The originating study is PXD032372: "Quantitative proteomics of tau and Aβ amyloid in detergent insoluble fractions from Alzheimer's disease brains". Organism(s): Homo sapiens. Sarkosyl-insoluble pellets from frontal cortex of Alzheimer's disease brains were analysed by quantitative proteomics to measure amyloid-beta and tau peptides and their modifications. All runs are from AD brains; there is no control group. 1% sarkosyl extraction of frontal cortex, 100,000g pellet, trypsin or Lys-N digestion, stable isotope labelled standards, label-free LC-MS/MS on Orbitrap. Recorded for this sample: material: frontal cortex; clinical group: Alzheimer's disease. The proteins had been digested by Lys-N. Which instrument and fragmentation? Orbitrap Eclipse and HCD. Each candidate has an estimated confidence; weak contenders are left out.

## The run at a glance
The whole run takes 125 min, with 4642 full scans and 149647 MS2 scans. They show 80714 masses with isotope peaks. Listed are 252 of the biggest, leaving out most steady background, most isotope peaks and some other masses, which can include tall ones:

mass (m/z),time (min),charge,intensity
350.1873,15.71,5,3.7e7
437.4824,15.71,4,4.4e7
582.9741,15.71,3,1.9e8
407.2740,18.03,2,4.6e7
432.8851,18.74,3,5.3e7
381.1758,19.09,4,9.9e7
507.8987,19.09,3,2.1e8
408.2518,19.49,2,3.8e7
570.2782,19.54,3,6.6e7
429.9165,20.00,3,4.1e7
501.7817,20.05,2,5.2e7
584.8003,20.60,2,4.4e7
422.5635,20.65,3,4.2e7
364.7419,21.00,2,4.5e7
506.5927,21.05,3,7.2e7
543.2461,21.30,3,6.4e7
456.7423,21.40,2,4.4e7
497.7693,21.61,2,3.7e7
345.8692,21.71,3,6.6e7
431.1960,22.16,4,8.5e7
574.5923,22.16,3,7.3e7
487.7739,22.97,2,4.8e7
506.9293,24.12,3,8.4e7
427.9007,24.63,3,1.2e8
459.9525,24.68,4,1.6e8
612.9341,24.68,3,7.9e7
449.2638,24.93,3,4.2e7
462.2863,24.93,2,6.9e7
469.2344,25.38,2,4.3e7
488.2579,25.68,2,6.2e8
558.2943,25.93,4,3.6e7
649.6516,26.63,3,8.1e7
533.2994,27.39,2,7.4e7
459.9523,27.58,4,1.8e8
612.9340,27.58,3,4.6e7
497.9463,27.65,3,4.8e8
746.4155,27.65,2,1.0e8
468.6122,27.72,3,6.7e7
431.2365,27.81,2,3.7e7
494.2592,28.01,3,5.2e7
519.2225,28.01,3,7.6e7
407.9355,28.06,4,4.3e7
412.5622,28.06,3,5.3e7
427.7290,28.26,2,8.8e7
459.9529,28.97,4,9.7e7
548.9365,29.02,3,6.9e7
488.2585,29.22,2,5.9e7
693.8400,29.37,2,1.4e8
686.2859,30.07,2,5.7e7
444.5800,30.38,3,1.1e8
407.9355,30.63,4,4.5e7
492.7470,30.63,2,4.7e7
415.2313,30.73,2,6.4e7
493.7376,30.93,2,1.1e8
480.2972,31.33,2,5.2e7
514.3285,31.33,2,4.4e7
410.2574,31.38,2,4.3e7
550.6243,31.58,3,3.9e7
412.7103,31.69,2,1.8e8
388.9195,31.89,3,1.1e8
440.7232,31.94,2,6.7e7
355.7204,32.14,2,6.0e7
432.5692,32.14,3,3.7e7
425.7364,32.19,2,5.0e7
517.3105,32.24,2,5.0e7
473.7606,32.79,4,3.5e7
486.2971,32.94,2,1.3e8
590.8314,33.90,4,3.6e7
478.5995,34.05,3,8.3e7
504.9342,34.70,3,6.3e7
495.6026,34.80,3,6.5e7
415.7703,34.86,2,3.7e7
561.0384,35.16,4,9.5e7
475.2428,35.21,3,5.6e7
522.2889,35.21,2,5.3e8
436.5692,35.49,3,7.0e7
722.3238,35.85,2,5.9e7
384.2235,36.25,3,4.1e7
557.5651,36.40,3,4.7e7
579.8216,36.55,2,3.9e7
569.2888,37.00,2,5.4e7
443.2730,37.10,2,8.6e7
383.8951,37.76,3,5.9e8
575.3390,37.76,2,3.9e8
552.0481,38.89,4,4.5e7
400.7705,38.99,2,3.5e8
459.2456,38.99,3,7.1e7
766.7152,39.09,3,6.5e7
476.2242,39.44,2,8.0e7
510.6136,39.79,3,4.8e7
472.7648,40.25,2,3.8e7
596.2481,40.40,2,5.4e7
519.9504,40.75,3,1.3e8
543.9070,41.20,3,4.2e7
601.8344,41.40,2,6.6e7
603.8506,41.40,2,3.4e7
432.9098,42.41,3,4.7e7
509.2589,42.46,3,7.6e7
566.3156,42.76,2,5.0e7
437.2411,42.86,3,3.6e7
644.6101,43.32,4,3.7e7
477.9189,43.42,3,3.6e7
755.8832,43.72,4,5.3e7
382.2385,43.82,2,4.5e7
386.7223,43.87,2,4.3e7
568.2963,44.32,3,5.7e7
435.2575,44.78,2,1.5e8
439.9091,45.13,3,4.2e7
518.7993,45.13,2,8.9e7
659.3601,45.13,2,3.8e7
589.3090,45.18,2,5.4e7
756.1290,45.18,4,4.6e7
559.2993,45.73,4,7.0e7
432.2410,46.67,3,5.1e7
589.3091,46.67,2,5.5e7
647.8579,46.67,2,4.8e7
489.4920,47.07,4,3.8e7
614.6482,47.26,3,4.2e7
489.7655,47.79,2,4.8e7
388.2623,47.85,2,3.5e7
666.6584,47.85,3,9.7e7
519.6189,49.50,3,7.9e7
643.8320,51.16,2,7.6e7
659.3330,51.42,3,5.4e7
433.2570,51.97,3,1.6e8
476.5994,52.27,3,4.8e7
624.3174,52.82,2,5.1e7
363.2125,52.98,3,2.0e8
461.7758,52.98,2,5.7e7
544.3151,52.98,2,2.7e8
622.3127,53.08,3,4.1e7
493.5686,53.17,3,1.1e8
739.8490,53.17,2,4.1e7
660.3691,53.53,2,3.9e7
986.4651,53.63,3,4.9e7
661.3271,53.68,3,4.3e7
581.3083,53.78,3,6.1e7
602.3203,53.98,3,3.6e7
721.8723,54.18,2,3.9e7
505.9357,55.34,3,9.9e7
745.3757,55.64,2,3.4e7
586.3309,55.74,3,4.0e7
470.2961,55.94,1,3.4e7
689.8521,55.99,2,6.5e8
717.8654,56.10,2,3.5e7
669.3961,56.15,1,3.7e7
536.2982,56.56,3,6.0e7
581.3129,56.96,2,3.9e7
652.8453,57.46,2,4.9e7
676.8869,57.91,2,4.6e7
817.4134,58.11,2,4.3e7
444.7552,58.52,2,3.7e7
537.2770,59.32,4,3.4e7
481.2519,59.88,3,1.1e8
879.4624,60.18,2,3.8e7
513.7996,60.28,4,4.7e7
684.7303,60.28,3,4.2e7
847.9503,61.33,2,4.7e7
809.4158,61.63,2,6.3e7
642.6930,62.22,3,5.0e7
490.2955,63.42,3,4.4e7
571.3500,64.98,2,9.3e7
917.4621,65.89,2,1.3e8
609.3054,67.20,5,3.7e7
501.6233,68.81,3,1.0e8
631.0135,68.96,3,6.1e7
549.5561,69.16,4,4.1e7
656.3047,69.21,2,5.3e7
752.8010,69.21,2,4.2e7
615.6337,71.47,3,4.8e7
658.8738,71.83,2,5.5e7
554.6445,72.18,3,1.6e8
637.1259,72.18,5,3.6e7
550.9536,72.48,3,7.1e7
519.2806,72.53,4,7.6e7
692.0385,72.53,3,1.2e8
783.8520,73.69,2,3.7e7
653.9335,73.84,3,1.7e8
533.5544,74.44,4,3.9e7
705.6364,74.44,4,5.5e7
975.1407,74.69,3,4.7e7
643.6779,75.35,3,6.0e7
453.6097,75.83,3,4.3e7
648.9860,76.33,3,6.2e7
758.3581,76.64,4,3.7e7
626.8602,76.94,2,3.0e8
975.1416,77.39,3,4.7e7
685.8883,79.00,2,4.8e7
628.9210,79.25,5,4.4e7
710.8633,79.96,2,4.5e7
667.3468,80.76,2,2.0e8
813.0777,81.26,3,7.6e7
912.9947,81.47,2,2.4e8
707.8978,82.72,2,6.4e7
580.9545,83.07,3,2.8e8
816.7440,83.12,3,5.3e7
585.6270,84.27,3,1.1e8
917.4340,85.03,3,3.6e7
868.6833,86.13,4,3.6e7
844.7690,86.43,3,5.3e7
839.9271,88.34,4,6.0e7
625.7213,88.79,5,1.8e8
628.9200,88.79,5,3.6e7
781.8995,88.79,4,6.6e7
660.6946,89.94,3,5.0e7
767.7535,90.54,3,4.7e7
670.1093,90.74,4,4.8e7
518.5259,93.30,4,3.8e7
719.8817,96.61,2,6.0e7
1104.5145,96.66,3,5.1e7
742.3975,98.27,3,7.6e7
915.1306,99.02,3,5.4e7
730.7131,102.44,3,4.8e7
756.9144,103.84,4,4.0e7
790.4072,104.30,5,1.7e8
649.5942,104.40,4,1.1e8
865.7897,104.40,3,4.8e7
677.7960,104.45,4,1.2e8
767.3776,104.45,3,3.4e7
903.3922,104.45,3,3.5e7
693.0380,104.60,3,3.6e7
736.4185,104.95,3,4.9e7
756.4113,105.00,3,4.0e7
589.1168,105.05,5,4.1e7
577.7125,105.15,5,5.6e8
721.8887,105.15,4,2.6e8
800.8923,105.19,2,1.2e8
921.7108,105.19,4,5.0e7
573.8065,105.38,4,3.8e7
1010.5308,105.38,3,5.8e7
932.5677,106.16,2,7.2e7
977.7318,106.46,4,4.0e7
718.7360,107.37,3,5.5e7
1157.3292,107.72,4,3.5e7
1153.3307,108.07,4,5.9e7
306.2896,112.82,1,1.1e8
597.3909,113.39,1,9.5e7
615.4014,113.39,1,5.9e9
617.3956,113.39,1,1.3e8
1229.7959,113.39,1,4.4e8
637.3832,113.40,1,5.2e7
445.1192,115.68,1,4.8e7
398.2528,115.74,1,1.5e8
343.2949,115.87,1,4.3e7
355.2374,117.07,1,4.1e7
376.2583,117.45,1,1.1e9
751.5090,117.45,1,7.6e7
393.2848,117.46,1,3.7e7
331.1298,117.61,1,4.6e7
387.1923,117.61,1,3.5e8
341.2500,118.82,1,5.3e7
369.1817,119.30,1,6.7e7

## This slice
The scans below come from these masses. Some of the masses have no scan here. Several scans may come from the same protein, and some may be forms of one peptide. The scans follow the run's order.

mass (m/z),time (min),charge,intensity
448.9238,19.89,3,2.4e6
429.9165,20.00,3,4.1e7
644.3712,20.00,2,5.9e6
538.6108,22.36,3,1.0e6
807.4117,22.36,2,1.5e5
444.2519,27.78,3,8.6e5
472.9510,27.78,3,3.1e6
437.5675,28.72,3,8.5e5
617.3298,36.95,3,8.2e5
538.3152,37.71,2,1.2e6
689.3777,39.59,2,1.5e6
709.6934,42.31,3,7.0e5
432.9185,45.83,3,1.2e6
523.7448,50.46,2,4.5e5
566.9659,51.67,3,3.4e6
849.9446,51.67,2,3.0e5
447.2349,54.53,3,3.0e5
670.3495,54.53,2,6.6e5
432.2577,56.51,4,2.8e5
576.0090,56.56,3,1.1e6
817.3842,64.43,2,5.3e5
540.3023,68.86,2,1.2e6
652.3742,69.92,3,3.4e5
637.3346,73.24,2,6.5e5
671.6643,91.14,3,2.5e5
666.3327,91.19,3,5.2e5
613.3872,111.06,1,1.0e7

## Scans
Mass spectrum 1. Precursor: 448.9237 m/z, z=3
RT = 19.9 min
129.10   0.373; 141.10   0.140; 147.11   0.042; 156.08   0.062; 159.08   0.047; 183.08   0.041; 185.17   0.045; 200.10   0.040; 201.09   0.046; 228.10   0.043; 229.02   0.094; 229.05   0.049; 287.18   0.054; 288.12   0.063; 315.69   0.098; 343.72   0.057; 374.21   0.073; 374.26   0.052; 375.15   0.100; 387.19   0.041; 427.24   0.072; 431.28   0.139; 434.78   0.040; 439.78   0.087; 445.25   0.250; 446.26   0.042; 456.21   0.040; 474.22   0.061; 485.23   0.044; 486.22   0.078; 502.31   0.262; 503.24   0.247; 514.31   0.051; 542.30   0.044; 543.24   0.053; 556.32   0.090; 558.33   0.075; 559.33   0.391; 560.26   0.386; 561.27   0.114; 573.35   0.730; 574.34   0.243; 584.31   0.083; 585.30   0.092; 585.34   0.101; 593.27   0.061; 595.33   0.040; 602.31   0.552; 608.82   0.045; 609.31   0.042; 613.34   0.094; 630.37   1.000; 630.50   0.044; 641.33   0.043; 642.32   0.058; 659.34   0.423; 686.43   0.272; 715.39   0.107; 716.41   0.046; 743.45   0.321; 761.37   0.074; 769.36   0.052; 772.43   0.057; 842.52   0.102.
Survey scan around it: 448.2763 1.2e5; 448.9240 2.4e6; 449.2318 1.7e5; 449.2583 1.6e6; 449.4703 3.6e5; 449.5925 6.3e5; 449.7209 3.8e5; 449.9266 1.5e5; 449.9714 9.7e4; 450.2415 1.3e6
Assigned peaks: 431.28 y3 +ARK(cam), 559.33 y4 +Q, 630.37 y5 +A, 315.69 y5^2, 743.45 y6 +I, 842.52 y7 +V, 608.82 y11^2, 374.21 b4, 503.24 b5 +E, 602.31 b6 +V, 715.39 b7 +I, 542.30 y4-17, 613.34 y5-17, 556.32 y10-18^2, 485.23 b5-18, 486.22 b5-17, 584.31 b6-18, 585.30 b6-17, 159.08 int SA, 183.08 int AE-18, 200.10 int AQ, 201.09 int AE, 288.12 int SAE, 375.15 int SSAE, 387.19 int SAEV, 427.24 int AQAR
Candidates, best first:
#1 KSSAEVIAQARK(cam) (prob. 65%)

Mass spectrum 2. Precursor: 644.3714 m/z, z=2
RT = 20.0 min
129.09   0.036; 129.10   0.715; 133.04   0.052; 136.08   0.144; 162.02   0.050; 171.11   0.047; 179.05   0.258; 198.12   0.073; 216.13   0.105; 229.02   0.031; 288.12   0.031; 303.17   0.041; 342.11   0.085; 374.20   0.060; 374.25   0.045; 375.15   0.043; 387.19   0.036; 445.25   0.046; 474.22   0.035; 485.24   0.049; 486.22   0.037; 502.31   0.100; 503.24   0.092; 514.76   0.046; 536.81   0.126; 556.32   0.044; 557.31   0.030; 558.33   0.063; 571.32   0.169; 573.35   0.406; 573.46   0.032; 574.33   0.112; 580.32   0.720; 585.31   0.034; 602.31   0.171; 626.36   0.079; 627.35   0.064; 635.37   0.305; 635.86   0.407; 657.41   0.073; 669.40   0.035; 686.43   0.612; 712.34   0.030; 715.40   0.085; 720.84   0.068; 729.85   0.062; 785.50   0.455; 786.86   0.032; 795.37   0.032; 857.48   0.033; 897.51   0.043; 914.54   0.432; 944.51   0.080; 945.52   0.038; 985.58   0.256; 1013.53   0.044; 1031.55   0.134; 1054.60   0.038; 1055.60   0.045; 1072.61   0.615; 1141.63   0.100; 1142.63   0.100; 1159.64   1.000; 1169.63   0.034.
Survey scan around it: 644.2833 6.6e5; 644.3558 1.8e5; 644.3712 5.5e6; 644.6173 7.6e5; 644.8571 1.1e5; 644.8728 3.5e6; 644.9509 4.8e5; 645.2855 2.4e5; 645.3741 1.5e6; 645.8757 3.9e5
Assigned peaks: 374.25 y3 +ARK, 502.31 y4 +Q, 573.35 y5 +A, 686.43 y6 +I, 785.50 y7 +V, 914.54 y8 +E, 985.58 y9 +A, 1072.61 y10 +S, 536.81 y10^2, 1159.64 y11 +S, 580.32 y11^2, 216.13 b2 +KS, 303.17 b3 +S, 374.20 b4 +A, 503.24 b5 +E, 602.31 b6 +V, 715.40 b7 +I, 1141.63 b11, 571.32 b11^2, 129.10 y1-18, 556.32 y5-17, 669.40 y6-17, 897.51 y8-17, 1054.60 y10-18, 198.12 b2-18, 485.24 b5-18, 486.22 b5-17, 635.37 precursor-18^2, 635.86 precursor-17^2, 288.12 int SAE, 375.15 int SSAE, 387.19 int SAEV, 1142.63 b11 isotope
Candidates, best first:
#1 KSSAEVIAQARK (prob. 99%)

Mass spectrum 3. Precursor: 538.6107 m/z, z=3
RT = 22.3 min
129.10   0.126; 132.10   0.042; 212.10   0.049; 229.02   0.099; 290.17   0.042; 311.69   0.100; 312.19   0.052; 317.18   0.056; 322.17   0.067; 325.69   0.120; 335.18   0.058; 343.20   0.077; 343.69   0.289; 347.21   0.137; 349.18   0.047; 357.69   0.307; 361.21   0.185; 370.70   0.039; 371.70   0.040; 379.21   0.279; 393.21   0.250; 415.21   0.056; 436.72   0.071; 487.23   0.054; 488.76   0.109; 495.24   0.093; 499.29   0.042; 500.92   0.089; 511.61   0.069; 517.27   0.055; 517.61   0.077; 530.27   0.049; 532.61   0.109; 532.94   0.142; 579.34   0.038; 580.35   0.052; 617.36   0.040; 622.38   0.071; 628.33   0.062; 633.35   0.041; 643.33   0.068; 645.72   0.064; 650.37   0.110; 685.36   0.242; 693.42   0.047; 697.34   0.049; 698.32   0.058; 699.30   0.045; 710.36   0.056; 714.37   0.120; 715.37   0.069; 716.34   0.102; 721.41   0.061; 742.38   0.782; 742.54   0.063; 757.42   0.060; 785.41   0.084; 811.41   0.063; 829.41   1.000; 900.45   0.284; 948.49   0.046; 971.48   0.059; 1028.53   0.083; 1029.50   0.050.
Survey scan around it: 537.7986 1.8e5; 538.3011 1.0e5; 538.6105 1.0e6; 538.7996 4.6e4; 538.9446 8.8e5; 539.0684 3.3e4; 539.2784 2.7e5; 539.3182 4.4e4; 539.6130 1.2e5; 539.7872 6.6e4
Assigned peaks: 132.10 y1 +L, 343.20 y3 +PN, 499.29 y4 +R, 628.33 y5 +E, 685.36 y6 +G, 742.38 y7 +G, 371.70 y7^2, 829.41 y8 +S, 415.21 y8^2, 900.45 y9 +A, 971.48 y10 +A, 1028.53 y11 +G, 643.33 b6, 322.17 b6^2, 714.37 b7 +A, 357.69 b7^2, 785.41 b8 +A, 393.21 b8^2, 436.72 b9^2 +S, 811.41 y8-18, 650.37 b7-64, 697.34 b7-17, 349.18 b7-17^2, 721.41 b8-64, 532.61 precursor-18^3, 532.94 precursor-17^3, 212.10 int PN
Candidates, best first:
#1 KRM(ox)GPGAASGGERPNL (prob. 98%)

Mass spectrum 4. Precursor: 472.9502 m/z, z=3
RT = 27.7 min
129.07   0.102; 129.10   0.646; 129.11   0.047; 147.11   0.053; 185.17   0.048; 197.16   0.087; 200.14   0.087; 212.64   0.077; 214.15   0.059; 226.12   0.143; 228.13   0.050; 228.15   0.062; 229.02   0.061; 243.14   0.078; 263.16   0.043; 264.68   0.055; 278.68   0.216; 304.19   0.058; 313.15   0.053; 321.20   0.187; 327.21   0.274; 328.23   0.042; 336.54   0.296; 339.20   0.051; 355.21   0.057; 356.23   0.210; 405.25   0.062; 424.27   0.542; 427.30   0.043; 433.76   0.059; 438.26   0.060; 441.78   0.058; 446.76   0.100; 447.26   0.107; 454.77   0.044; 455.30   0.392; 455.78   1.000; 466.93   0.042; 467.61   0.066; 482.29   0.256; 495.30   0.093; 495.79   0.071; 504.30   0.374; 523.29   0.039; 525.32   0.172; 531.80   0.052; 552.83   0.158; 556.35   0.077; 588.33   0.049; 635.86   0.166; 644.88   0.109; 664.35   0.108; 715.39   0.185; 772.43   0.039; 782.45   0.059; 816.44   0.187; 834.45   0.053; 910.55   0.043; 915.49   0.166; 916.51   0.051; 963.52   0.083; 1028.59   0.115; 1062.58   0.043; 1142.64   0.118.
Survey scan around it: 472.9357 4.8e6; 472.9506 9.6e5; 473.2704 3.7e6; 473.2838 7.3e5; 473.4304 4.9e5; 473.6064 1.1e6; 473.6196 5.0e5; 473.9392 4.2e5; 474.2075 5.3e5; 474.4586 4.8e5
Assigned peaks: 147.11 y1 +K, 664.35 y6, 963.52 y9 +GNK, 1062.58 y10 +V, 531.80 y10^2, 588.33 y11^2 +L, 644.88 y12^2 +L, 635.86 b12^2, 129.10 y1-18, 523.29 y10-17^2
Candidates, best first:
#1 KLLVGNKSDLTTK (prob. 80%)

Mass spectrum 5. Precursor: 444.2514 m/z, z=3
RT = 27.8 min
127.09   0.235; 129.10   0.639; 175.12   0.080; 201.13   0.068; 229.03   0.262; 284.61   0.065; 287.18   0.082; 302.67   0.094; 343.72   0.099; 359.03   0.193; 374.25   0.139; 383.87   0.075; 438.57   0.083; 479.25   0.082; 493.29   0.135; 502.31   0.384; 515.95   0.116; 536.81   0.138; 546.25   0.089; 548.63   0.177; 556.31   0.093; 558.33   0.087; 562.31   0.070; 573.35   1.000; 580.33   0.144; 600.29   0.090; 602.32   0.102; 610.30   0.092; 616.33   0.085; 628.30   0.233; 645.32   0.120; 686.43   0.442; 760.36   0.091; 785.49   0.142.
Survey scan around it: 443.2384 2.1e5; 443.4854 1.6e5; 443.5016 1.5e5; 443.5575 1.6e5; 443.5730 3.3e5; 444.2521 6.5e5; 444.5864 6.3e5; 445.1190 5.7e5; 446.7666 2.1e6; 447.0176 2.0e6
Against scan 2, this peptide measures about 43.00 Da heavier. The peaks in common include scan 2's y3, y4, y5, y6, y7, y10^2 and y11^2. Shifted by that mass: scan 2's b5 to 546.25, b6 to 645.32.
Assigned peaks: 374.25 y3 +ARK, 502.31 y4 +Q, 573.35 y5 +A, 287.18 y5^2, 686.43 y6 +I, 343.72 y6^2, 785.49 y7 +V, 493.29 y9^2 +AE, 536.81 y10^2 +S, 580.33 y11^2 +S, 546.25 b5, 645.32 b6 +V, 479.25 b9^2 +IAQ, 129.10 y1-18, 556.31 y5-17, 628.30 b6-17, 438.57 precursor-17^3
Candidates, best first:
#1 (carb)-KSSAEVIAQARK (prob. 85%)

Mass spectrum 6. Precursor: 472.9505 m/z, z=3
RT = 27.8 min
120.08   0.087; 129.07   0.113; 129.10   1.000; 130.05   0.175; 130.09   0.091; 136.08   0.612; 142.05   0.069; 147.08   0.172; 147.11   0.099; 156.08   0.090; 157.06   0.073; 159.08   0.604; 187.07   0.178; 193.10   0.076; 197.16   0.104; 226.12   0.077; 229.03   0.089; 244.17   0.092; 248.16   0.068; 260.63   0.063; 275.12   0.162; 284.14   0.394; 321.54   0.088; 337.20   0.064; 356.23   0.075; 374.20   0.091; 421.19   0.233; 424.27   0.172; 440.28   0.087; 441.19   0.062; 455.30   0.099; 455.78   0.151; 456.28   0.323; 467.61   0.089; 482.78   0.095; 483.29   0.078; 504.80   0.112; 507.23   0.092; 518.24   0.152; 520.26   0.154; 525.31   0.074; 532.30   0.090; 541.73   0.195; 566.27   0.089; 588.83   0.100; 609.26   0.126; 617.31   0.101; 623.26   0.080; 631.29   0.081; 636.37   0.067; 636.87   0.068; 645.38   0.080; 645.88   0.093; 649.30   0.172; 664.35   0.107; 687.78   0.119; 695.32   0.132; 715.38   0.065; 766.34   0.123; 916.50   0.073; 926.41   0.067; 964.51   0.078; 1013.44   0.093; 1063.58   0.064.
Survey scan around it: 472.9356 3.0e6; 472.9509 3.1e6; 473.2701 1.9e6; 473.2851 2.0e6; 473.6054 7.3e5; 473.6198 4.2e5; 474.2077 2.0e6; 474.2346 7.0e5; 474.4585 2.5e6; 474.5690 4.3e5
Assigned peaks: 147.11 y1 +K, 248.16 y2 +T, 664.35 y6, 129.10 y1-18, 130.09 y1-17, 636.37 y12-17^2, 636.87 y12-17^2 isotope
Candidates, best first:
#1 KLLVGNKSDLTTK (prob. 60%)

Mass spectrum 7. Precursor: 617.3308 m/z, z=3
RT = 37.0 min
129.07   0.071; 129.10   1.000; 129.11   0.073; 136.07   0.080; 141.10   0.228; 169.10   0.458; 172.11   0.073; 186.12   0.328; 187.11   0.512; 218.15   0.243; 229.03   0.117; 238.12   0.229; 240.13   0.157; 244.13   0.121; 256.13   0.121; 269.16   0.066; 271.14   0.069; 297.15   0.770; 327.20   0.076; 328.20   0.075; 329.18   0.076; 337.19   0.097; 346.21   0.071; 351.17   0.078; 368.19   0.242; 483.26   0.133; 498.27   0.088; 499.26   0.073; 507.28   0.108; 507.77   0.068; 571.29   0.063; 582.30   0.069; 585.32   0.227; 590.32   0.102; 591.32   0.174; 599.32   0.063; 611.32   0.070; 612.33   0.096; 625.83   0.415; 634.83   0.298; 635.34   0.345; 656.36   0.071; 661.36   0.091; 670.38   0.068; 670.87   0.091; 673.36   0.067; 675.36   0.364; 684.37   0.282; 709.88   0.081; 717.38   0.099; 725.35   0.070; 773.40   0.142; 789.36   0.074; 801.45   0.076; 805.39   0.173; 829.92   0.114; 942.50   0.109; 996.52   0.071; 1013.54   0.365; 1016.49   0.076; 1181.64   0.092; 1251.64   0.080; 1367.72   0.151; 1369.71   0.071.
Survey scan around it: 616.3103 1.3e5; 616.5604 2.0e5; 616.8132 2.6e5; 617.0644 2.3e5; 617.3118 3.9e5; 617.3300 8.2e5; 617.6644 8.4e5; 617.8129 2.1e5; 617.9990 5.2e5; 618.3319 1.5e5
Assigned peaks: 187.11 y2 +AP, 483.26 y5 +PAQ, 244.13 b2 +KD, 942.50 b9, 1013.54 b10 +A, 507.28 b10^2, 1181.64 b12 +PA, 591.32 b12^2, 634.83 b13^2 +S, 1367.72 b14 +V, 684.37 b14^2, 169.10 y2-18, 297.15 y3-18, 368.19 y4-18, 996.52 b10-17, 498.27 b10-18^2, 1251.64 b13-17, 625.83 b13-18^2, 675.36 b14-18^2, 238.12 int PAS-18, 240.13 int AAP, 256.13 int PAS, 271.14 int AQA, 328.20 int KAQ, 635.34 b13^2 isotope
Candidates, best first:
#1 KDQTKAQAAAPASVPAQAP (prob. 90%)

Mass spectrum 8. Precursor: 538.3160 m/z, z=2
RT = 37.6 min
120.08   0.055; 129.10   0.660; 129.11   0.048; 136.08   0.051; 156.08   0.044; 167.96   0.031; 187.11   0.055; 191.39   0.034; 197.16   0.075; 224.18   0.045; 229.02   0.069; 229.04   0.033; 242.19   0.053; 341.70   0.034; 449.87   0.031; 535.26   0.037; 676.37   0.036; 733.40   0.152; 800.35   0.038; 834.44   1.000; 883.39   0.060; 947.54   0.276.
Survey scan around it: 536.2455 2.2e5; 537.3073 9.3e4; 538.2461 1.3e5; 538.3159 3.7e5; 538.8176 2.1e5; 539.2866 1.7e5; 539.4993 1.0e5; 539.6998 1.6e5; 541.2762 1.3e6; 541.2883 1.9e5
Assigned peaks: 187.11 y2 +PA, 676.37 y6, 733.40 y7 +G, 834.44 y8 +T, 947.54 y9 +I, 242.19 b2 +KI, 224.18 b2-18, 129.11 Imm-R, 136.08 Imm-Y
Candidates, best first:
#1 KITGGYRLPA (prob. 99%)

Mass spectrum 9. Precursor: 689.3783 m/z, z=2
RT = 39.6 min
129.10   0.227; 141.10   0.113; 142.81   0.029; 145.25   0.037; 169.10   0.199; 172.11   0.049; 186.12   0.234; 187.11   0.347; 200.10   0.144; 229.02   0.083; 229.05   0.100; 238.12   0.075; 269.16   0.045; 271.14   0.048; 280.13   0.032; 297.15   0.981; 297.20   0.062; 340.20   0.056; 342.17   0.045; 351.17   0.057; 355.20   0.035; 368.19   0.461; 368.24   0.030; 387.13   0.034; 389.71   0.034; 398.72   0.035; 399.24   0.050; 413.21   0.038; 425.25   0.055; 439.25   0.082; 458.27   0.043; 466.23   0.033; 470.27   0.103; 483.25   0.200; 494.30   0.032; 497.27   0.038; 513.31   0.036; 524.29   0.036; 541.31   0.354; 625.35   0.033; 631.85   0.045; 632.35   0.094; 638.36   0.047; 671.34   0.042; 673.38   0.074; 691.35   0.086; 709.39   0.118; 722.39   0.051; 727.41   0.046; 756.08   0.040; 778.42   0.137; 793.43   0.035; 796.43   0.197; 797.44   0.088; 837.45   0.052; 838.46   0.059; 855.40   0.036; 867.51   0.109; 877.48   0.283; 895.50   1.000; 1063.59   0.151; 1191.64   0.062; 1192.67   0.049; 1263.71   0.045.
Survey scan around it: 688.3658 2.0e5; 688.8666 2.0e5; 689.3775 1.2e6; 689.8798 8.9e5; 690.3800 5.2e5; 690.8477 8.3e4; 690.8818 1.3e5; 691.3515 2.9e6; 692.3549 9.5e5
Compared with scan 7, this peptide measures about 472.23 Da lighter. The peaks in common include that scan's y2 and y5. Shifted by that mass, divided by the ion's charge: scan 7's b9 to 470.27 (b5 here), b10 to 541.31 (b6 here), b12^2 to 355.20 (b8^2 here), b13^2 to 398.72 (b9^2 here), b14 to 895.50 (b10 here).
Assigned peaks: 187.11 y2 +AP, 483.25 y5 +PAQ, 837.45 y9, 399.24 b4, 470.27 b5 +A, 541.31 b6 +A, 638.36 b7 +P, 709.39 b8 +A, 355.20 b8^2, 796.43 b9 +S, 398.72 b9^2, 895.50 b10 +V, 1063.59 b12 +PA, 1191.64 b13 +Q, 631.85 b14^2 +A, 169.10 y2-18, 297.15 y3-18, 368.19 y4-18, 466.23 y5-17, 524.29 b6-17, 778.42 b9-18, 389.71 b9-18^2, 877.48 b10-18, 439.25 b10-18^2, 513.31 a6, 867.51 a10, 172.11 int AQ-28, 200.10 int AQ, 271.14 int AQA
Candidates, best first:
#1 KAQAAAPASVPAQAP (prob. 99%)

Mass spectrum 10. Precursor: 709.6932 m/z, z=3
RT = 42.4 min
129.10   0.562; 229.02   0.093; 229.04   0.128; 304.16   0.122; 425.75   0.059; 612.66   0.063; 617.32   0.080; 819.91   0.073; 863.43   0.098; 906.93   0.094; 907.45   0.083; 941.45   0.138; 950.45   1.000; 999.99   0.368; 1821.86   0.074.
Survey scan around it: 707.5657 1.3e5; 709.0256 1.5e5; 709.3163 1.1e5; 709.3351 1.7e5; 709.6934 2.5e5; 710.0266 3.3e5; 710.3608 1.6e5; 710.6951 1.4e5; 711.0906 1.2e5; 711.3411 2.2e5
Assigned peaks: 304.16 y2 +RE, 819.91 y14^2, 863.43 y15^2 +S, 906.93 y16^2 +S, 950.45 y17^2 +S, 999.99 y18^2 +V, 941.45 y17-18^2
Candidates, best first:
#1 KVSSSTGEIFTTSNRIDRE (prob. 90%)

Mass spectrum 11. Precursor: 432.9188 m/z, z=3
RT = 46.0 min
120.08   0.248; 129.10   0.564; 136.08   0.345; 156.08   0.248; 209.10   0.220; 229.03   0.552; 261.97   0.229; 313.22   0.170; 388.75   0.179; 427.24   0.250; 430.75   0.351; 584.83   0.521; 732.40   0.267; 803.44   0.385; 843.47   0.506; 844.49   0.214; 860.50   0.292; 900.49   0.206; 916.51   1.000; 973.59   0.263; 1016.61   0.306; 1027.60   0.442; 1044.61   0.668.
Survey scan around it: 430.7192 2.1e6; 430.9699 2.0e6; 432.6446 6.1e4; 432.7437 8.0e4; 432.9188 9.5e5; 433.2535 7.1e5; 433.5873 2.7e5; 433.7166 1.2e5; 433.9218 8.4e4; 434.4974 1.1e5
Assigned peaks: 584.83 y10^2, 860.50 b7, 430.75 b7^2, 973.59 b8 +I, 1044.61 b9 +A, 843.47 b7-17, 1027.60 b9-17, 427.24 precursor-17^3, 209.10 int AH, 136.08 Imm-Y
Candidates, best first:
#1 KLDRLAYIAHP (prob. 90%)

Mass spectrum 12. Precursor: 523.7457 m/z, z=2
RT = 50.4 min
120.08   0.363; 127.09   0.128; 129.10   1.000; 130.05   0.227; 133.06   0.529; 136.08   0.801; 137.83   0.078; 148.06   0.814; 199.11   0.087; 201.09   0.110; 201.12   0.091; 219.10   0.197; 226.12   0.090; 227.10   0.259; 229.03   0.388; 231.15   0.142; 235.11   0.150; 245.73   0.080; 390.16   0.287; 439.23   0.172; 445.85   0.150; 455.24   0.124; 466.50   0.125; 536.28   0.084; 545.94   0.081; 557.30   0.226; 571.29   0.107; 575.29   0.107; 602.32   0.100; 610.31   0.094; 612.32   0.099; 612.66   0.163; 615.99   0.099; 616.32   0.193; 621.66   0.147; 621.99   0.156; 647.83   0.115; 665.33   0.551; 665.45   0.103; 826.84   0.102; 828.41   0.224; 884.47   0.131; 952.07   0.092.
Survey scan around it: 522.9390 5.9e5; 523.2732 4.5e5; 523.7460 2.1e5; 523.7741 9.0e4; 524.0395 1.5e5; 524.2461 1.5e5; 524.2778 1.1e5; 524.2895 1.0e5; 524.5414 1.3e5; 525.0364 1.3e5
Assigned peaks: 148.06 y1 +E, 219.10 y2 +A, 439.23 b3 +KYF, 536.28 b4 +P, 665.33 b5 +E, 130.05 y1-18, 201.09 y2-18, 390.16 int PEY, 120.08 Imm-F, 136.08 Imm-Y
Candidates, best first:
#1 KYFPEYAE (prob. 99%)

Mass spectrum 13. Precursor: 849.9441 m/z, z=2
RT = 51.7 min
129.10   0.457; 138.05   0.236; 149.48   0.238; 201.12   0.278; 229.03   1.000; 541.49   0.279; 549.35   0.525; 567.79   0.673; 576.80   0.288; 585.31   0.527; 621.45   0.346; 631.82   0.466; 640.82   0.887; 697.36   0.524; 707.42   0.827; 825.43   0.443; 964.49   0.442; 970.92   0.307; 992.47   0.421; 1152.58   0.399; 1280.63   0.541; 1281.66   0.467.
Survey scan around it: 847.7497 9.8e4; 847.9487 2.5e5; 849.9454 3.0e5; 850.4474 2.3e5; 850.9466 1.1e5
Assigned peaks: 992.47 y9, 549.35 b5, 707.42 b7 +GT, 964.49 b9 +PC(cam), 1152.58 b11 +ST, 576.80 b11^2, 1280.63 b12 +Q, 640.82 b12^2, 697.36 b13^2 +I, 201.12 y2-18, 567.79 b11-18^2, 631.82 b12-18^2
Candidates, best first:
#1 KAHVIGTPC(cam)STQISSL (prob. 90%)

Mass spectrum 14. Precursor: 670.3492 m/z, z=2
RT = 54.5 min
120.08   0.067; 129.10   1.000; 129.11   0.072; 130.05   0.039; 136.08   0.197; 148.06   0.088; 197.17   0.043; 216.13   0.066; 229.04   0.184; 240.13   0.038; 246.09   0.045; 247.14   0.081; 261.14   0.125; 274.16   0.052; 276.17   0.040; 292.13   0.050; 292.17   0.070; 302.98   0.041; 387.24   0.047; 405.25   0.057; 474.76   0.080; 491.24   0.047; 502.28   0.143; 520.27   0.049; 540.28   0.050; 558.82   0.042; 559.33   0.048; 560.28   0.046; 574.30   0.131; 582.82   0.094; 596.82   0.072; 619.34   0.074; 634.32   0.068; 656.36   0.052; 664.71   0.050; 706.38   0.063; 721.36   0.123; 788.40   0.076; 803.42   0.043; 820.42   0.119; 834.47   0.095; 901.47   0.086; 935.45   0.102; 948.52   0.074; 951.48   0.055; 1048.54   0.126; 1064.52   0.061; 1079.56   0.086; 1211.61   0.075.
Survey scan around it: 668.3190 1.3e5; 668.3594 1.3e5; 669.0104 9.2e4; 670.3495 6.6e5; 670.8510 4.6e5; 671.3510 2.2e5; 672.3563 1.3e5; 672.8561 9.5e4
Assigned peaks: 148.06 y1 +E, 261.14 y2 +L, 634.32 y5 +KNM, 721.36 y6 +S, 820.42 y7 +V, 935.45 y8 +D, 1048.54 y9 +L, 1211.61 y10 +Y, 292.17 b2 +KY, 405.25 b3 +L, 520.27 b4 +D, 619.34 b5 +V, 706.38 b6 +S, 834.47 b7 +K, 948.52 b8 +N, 474.76 b8^2, 1079.56 b9 +M, 540.28 b9^2, 596.82 b10^2 +L, 130.05 y1-18, 274.16 b2-18, 387.24 b3-18, 216.13 int SK, 246.09 int NM, 136.08 Imm-Y
Candidates, best first:
#1 KYLDVSKNMLE (prob. 99%)

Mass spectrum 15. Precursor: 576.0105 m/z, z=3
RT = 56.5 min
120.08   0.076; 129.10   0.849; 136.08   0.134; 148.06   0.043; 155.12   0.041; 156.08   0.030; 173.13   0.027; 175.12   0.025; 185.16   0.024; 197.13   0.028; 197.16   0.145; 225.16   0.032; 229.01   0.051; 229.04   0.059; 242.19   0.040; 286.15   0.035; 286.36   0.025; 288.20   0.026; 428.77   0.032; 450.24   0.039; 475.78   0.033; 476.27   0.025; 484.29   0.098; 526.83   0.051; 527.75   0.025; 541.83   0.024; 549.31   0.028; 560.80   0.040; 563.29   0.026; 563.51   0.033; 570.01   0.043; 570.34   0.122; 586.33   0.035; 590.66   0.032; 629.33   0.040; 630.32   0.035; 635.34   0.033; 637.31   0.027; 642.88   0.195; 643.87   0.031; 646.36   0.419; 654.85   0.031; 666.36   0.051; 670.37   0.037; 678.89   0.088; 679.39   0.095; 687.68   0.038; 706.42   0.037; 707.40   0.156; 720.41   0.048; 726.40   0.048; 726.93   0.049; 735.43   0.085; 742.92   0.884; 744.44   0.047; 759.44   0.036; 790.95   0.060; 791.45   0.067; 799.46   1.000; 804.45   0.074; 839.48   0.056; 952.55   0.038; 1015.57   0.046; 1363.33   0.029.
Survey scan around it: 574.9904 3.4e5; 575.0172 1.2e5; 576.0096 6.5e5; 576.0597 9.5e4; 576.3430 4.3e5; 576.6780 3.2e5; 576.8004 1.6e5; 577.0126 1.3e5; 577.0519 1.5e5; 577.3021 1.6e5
Assigned peaks: 450.24 y3 +FRQ, 549.31 y4 +V, 646.36 y5 +P, 759.44 y6 +I, 1015.57 y8 +QQ, 642.88 y10^2 +IR, 707.40 y11^2 +E, 742.92 y12^2 +A, 799.46 y13^2 +L, 242.19 b2 +KL, 484.29 b8^2, 286.15 y2-17, 790.95 y13-17^2, 225.16 b2-17, 475.78 b8-17^2, 570.01 precursor-18^3, 570.34 precursor-17^3, 197.13 int PV, 120.08 Imm-F, 791.45 y13-17^2 isotope
Candidates, best first:
#1 KLAEIRQQIPVFRQ (prob. 99%)

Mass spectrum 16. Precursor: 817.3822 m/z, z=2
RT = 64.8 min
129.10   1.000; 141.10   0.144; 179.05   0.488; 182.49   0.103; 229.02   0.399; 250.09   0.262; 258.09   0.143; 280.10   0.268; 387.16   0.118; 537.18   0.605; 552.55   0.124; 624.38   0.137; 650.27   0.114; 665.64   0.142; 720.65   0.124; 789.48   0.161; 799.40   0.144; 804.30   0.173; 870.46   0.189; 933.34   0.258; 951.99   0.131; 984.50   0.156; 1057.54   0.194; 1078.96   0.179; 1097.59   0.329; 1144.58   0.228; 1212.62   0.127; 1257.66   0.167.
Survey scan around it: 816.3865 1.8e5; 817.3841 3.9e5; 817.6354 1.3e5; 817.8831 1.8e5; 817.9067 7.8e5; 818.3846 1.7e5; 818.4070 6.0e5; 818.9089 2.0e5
Assigned peaks: 179.05 y1 +C(cam), 280.10 y2 +T, 537.18 y4 +PC(cam), 650.27 y5 +L, 870.46 b8, 984.50 b9 +N, 1097.59 b10 +L
Candidates, best first:
#1 KEVAELEANLPC(cam)TC(cam) (prob. 90%)

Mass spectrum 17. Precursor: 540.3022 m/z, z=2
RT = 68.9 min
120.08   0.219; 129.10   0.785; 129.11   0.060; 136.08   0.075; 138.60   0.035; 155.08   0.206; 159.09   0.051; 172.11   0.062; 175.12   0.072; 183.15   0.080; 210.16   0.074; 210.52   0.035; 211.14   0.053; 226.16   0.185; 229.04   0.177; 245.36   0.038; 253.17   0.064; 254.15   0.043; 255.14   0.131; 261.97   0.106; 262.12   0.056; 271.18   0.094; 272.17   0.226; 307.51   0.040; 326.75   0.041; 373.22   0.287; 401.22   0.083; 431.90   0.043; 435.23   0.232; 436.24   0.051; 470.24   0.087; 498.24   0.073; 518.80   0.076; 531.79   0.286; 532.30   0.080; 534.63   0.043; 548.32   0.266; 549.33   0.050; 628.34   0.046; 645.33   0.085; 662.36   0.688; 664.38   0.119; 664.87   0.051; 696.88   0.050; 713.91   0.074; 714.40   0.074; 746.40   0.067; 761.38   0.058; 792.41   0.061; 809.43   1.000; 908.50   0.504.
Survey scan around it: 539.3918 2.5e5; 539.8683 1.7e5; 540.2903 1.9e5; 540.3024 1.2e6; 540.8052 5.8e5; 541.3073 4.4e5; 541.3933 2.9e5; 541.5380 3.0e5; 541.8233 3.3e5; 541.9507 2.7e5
Assigned peaks: 175.12 y1 +R, 272.17 y2 +P, 435.23 y3 +Y, 548.32 y4 +L, 662.36 y5 +N, 809.43 y6 +F, 908.50 y7 +V, 172.11 b1 +(carb)-K, 271.18 b2 +V, 255.14 y2-17, 645.33 y5-17, 792.41 y6-17, 253.17 b2-18, 254.15 b2-17, 401.22 b3-17, 628.34 b5-17, 531.79 precursor-17^2, 262.12 int FN, 120.08 Imm-F, 129.11 Imm-R, 136.08 Imm-Y
Candidates, best first:
#1 (carb)-KVFNLYPR (prob. 90%)

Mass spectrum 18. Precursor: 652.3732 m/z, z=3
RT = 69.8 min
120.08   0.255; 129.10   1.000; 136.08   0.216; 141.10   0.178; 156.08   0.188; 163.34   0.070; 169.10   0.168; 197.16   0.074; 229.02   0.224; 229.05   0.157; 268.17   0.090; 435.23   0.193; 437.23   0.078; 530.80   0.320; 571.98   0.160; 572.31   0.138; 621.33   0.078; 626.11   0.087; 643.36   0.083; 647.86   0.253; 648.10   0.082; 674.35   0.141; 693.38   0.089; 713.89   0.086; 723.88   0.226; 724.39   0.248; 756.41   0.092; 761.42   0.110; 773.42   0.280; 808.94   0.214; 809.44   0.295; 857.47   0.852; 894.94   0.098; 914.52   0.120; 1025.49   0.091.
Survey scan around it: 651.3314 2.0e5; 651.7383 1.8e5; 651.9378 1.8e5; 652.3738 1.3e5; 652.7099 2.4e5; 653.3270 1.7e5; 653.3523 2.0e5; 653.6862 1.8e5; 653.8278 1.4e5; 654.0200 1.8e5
Assigned peaks: -
Candidates, best first: unknown

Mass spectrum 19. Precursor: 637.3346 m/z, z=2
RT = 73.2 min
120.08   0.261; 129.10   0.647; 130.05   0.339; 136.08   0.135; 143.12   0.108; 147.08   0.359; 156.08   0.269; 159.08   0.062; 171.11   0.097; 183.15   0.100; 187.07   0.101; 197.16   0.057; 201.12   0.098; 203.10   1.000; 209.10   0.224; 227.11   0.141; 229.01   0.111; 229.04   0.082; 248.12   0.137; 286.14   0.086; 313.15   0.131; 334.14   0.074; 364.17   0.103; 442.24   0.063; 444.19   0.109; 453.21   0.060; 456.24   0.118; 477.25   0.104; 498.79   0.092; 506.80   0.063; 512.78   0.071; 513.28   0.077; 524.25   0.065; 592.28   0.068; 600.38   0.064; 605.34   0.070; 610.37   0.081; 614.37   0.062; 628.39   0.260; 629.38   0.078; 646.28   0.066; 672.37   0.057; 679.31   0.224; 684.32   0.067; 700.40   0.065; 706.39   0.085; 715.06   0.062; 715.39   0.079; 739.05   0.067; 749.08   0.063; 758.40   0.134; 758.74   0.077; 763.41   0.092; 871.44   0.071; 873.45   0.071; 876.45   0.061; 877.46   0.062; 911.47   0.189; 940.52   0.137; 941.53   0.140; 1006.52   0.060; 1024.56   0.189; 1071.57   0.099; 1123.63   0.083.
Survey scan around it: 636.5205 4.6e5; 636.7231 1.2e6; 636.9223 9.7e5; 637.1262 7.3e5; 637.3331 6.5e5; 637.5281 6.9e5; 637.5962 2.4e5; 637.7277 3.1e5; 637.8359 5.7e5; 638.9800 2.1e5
Assigned peaks: 203.10 y2 +PS, 334.14 y3 +M, 646.28 y6 +PTN, 628.39 b5, 940.52 b8 +PTN, 1071.57 b9 +M, 610.37 b5-18, 313.15 int PTN, 444.19 int PTNM, 941.53 b8 isotope
Candidates, best first:
#1 KLWTVPTNMPS (prob. 90%)

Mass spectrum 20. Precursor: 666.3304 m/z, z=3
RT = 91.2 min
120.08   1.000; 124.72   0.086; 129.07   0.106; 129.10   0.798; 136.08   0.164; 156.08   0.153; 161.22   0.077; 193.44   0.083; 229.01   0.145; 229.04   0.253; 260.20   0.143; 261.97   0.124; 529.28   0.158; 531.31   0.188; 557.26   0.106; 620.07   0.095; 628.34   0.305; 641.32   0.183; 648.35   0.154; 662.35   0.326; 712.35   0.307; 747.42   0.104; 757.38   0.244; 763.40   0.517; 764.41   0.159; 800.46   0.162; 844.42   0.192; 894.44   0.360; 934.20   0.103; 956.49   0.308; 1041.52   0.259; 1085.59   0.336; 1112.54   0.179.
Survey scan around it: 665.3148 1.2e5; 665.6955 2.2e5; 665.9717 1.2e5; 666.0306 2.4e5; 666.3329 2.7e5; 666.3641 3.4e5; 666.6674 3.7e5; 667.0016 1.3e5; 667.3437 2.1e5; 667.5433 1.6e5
Assigned peaks: 260.20 y2 +IK, 531.31 y5 +AAE, 662.35 y6 +M, 763.40 y7 +T, 894.44 y8 +M, 1041.52 y9 +F, 1112.54 y10 +A, 529.28 b5, 628.34 b6 +V, 757.38 b7 +E, 956.49 b9 +QA, 129.10 y1-18, 120.08 Imm-F
Candidates, best first:
#1 KNATNVEQAFMTMAAEIK (prob. 99%)

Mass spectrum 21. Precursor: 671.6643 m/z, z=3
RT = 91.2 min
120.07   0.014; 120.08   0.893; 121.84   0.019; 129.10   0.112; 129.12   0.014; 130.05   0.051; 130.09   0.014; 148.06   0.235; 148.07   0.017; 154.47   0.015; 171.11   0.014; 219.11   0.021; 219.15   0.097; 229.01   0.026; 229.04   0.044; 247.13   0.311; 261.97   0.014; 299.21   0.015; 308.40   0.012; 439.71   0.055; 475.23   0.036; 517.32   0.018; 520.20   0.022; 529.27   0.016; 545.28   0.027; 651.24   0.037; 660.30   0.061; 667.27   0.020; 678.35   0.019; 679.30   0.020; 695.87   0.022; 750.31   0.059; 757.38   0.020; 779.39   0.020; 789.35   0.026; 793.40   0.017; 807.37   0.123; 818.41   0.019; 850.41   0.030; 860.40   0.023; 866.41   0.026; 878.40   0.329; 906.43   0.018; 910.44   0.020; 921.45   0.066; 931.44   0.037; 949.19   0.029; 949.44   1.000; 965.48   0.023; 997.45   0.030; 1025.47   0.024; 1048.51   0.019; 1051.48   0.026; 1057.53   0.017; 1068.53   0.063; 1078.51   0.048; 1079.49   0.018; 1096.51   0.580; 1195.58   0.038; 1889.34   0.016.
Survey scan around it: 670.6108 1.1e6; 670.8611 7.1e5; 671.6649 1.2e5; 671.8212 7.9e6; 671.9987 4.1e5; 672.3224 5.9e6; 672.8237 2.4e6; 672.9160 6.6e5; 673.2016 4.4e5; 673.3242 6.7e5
Compared with scan 20, this peptide measures about 16.00 Da heavier. Recurring here: that scan's b5 and b7. Moved by the same mass: that scan's y6 to 678.35, y7 to 779.39, y8 to 910.44.
Assigned peaks: 678.35 y6, 779.39 y7 +T, 910.44 y8 +M, 850.41 y15^2, 529.27 b5, 757.38 b7 +VE, 129.10 y1-18, 130.09 y1-17, 120.08 Imm-F
Candidates, best first:
#1 KNATNVEQAFMTM(ox)AAEIK (prob. 90%)
Probably mixed in: KAVMDDFAAFVE (2+, m/z 671.82): 148.06 y1, 247.13 y2, 545.28 b5, 660.30 b6, 807.37 b7, 878.40 b8, 949.44 b9, 1096.51 b10, 1195.58 b11

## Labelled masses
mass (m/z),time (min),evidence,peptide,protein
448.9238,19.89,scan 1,KSSAEVIAQARK(cam) (uncertain),"DPYSL2, if the peptide is right"
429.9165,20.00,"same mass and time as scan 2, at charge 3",KSSAEVIAQARK,DPYSL2
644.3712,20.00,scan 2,KSSAEVIAQARK,DPYSL2
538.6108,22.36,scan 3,KRM(ox)GPGAASGGERPNL,RAB1B
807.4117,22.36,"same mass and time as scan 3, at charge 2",KRM(ox)GPGAASGGERPNL,RAB1B
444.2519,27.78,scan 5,(carb)-KSSAEVIAQARK,DPYSL2
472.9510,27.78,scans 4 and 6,KLLVGNKSDLTTK (uncertain),"RAB1B (or a close relative), if the peptide is right"
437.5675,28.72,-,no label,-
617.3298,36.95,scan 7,KDQTKAQAAAPASVPAQAP,RPL29
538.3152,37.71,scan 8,KITGGYRLPA,MACROD1
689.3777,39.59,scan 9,KAQAAAPASVPAQAP,RPL29
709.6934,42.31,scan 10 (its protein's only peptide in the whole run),KVSSSTGEIFTTSNRIDRE,PCDH9 (rests on one peptide)
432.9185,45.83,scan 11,KLDRLAYIAHP,RPL29
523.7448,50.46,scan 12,KYFPEYAE,NIT2
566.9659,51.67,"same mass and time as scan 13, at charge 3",KAHVIGTPC(cam)STQISSL,OMG
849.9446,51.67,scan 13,KAHVIGTPC(cam)STQISSL,OMG
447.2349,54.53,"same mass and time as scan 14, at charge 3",KYLDVSKNMLE,OMG
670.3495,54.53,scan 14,KYLDVSKNMLE,OMG
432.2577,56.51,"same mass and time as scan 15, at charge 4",KLAEIRQQIPVFRQ,NIT2
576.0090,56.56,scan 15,KLAEIRQQIPVFRQ,NIT2
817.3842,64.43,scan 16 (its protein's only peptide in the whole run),KEVAELEANLPC(cam)TC(cam),UBE2F (rests on one peptide)
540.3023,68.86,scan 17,(carb)-KVFNLYPR,DPYSL2
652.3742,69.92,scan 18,no label,-
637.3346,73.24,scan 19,KLWTVPTNMPS,OMG
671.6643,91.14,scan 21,KNATNVEQAFMTM(ox)AAEIK,RAB1B (or a close relative)
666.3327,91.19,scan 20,KNATNVEQAFMTMAAEIK,RAB1B (or a close relative)
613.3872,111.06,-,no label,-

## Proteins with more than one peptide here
- Scans 2, 5 and 17: 2 peptides of Dihydropyrimidinase-related protein 2 (DPYSL2, Q16555). These scans cover residues 258-269 and 390-397 of its 572 residues. Scan 1 may belong here too.
- Scans 3, 20 and 21: 2 peptides of Ras-related protein Rab-1B (RAB1B, Q9H0U4). These scans cover residues 153-186 of its 201 residues. 1 of the peptides could also come from a close relative. Scans 4 and 6 may belong here too.
- Scans 7, 9 and 11: 3 peptides of Large ribosomal subunit protein eL29 (RPL29, P47914). These scans cover residues 92-102 and 130-148 of its 159 residues.
- Scans 12 and 15: 2 peptides of Omega-amidase NIT2 (NIT2, Q9NQR4). These scans cover residues 52-59 and 250-263 of its 276 residues.
- Scans 13, 14 and 19: 3 peptides of Oligodendrocyte-myelin glycoprotein (OMG, P23515). These scans cover residues 126-136, 157-167 and 246-261 of its 440 residues.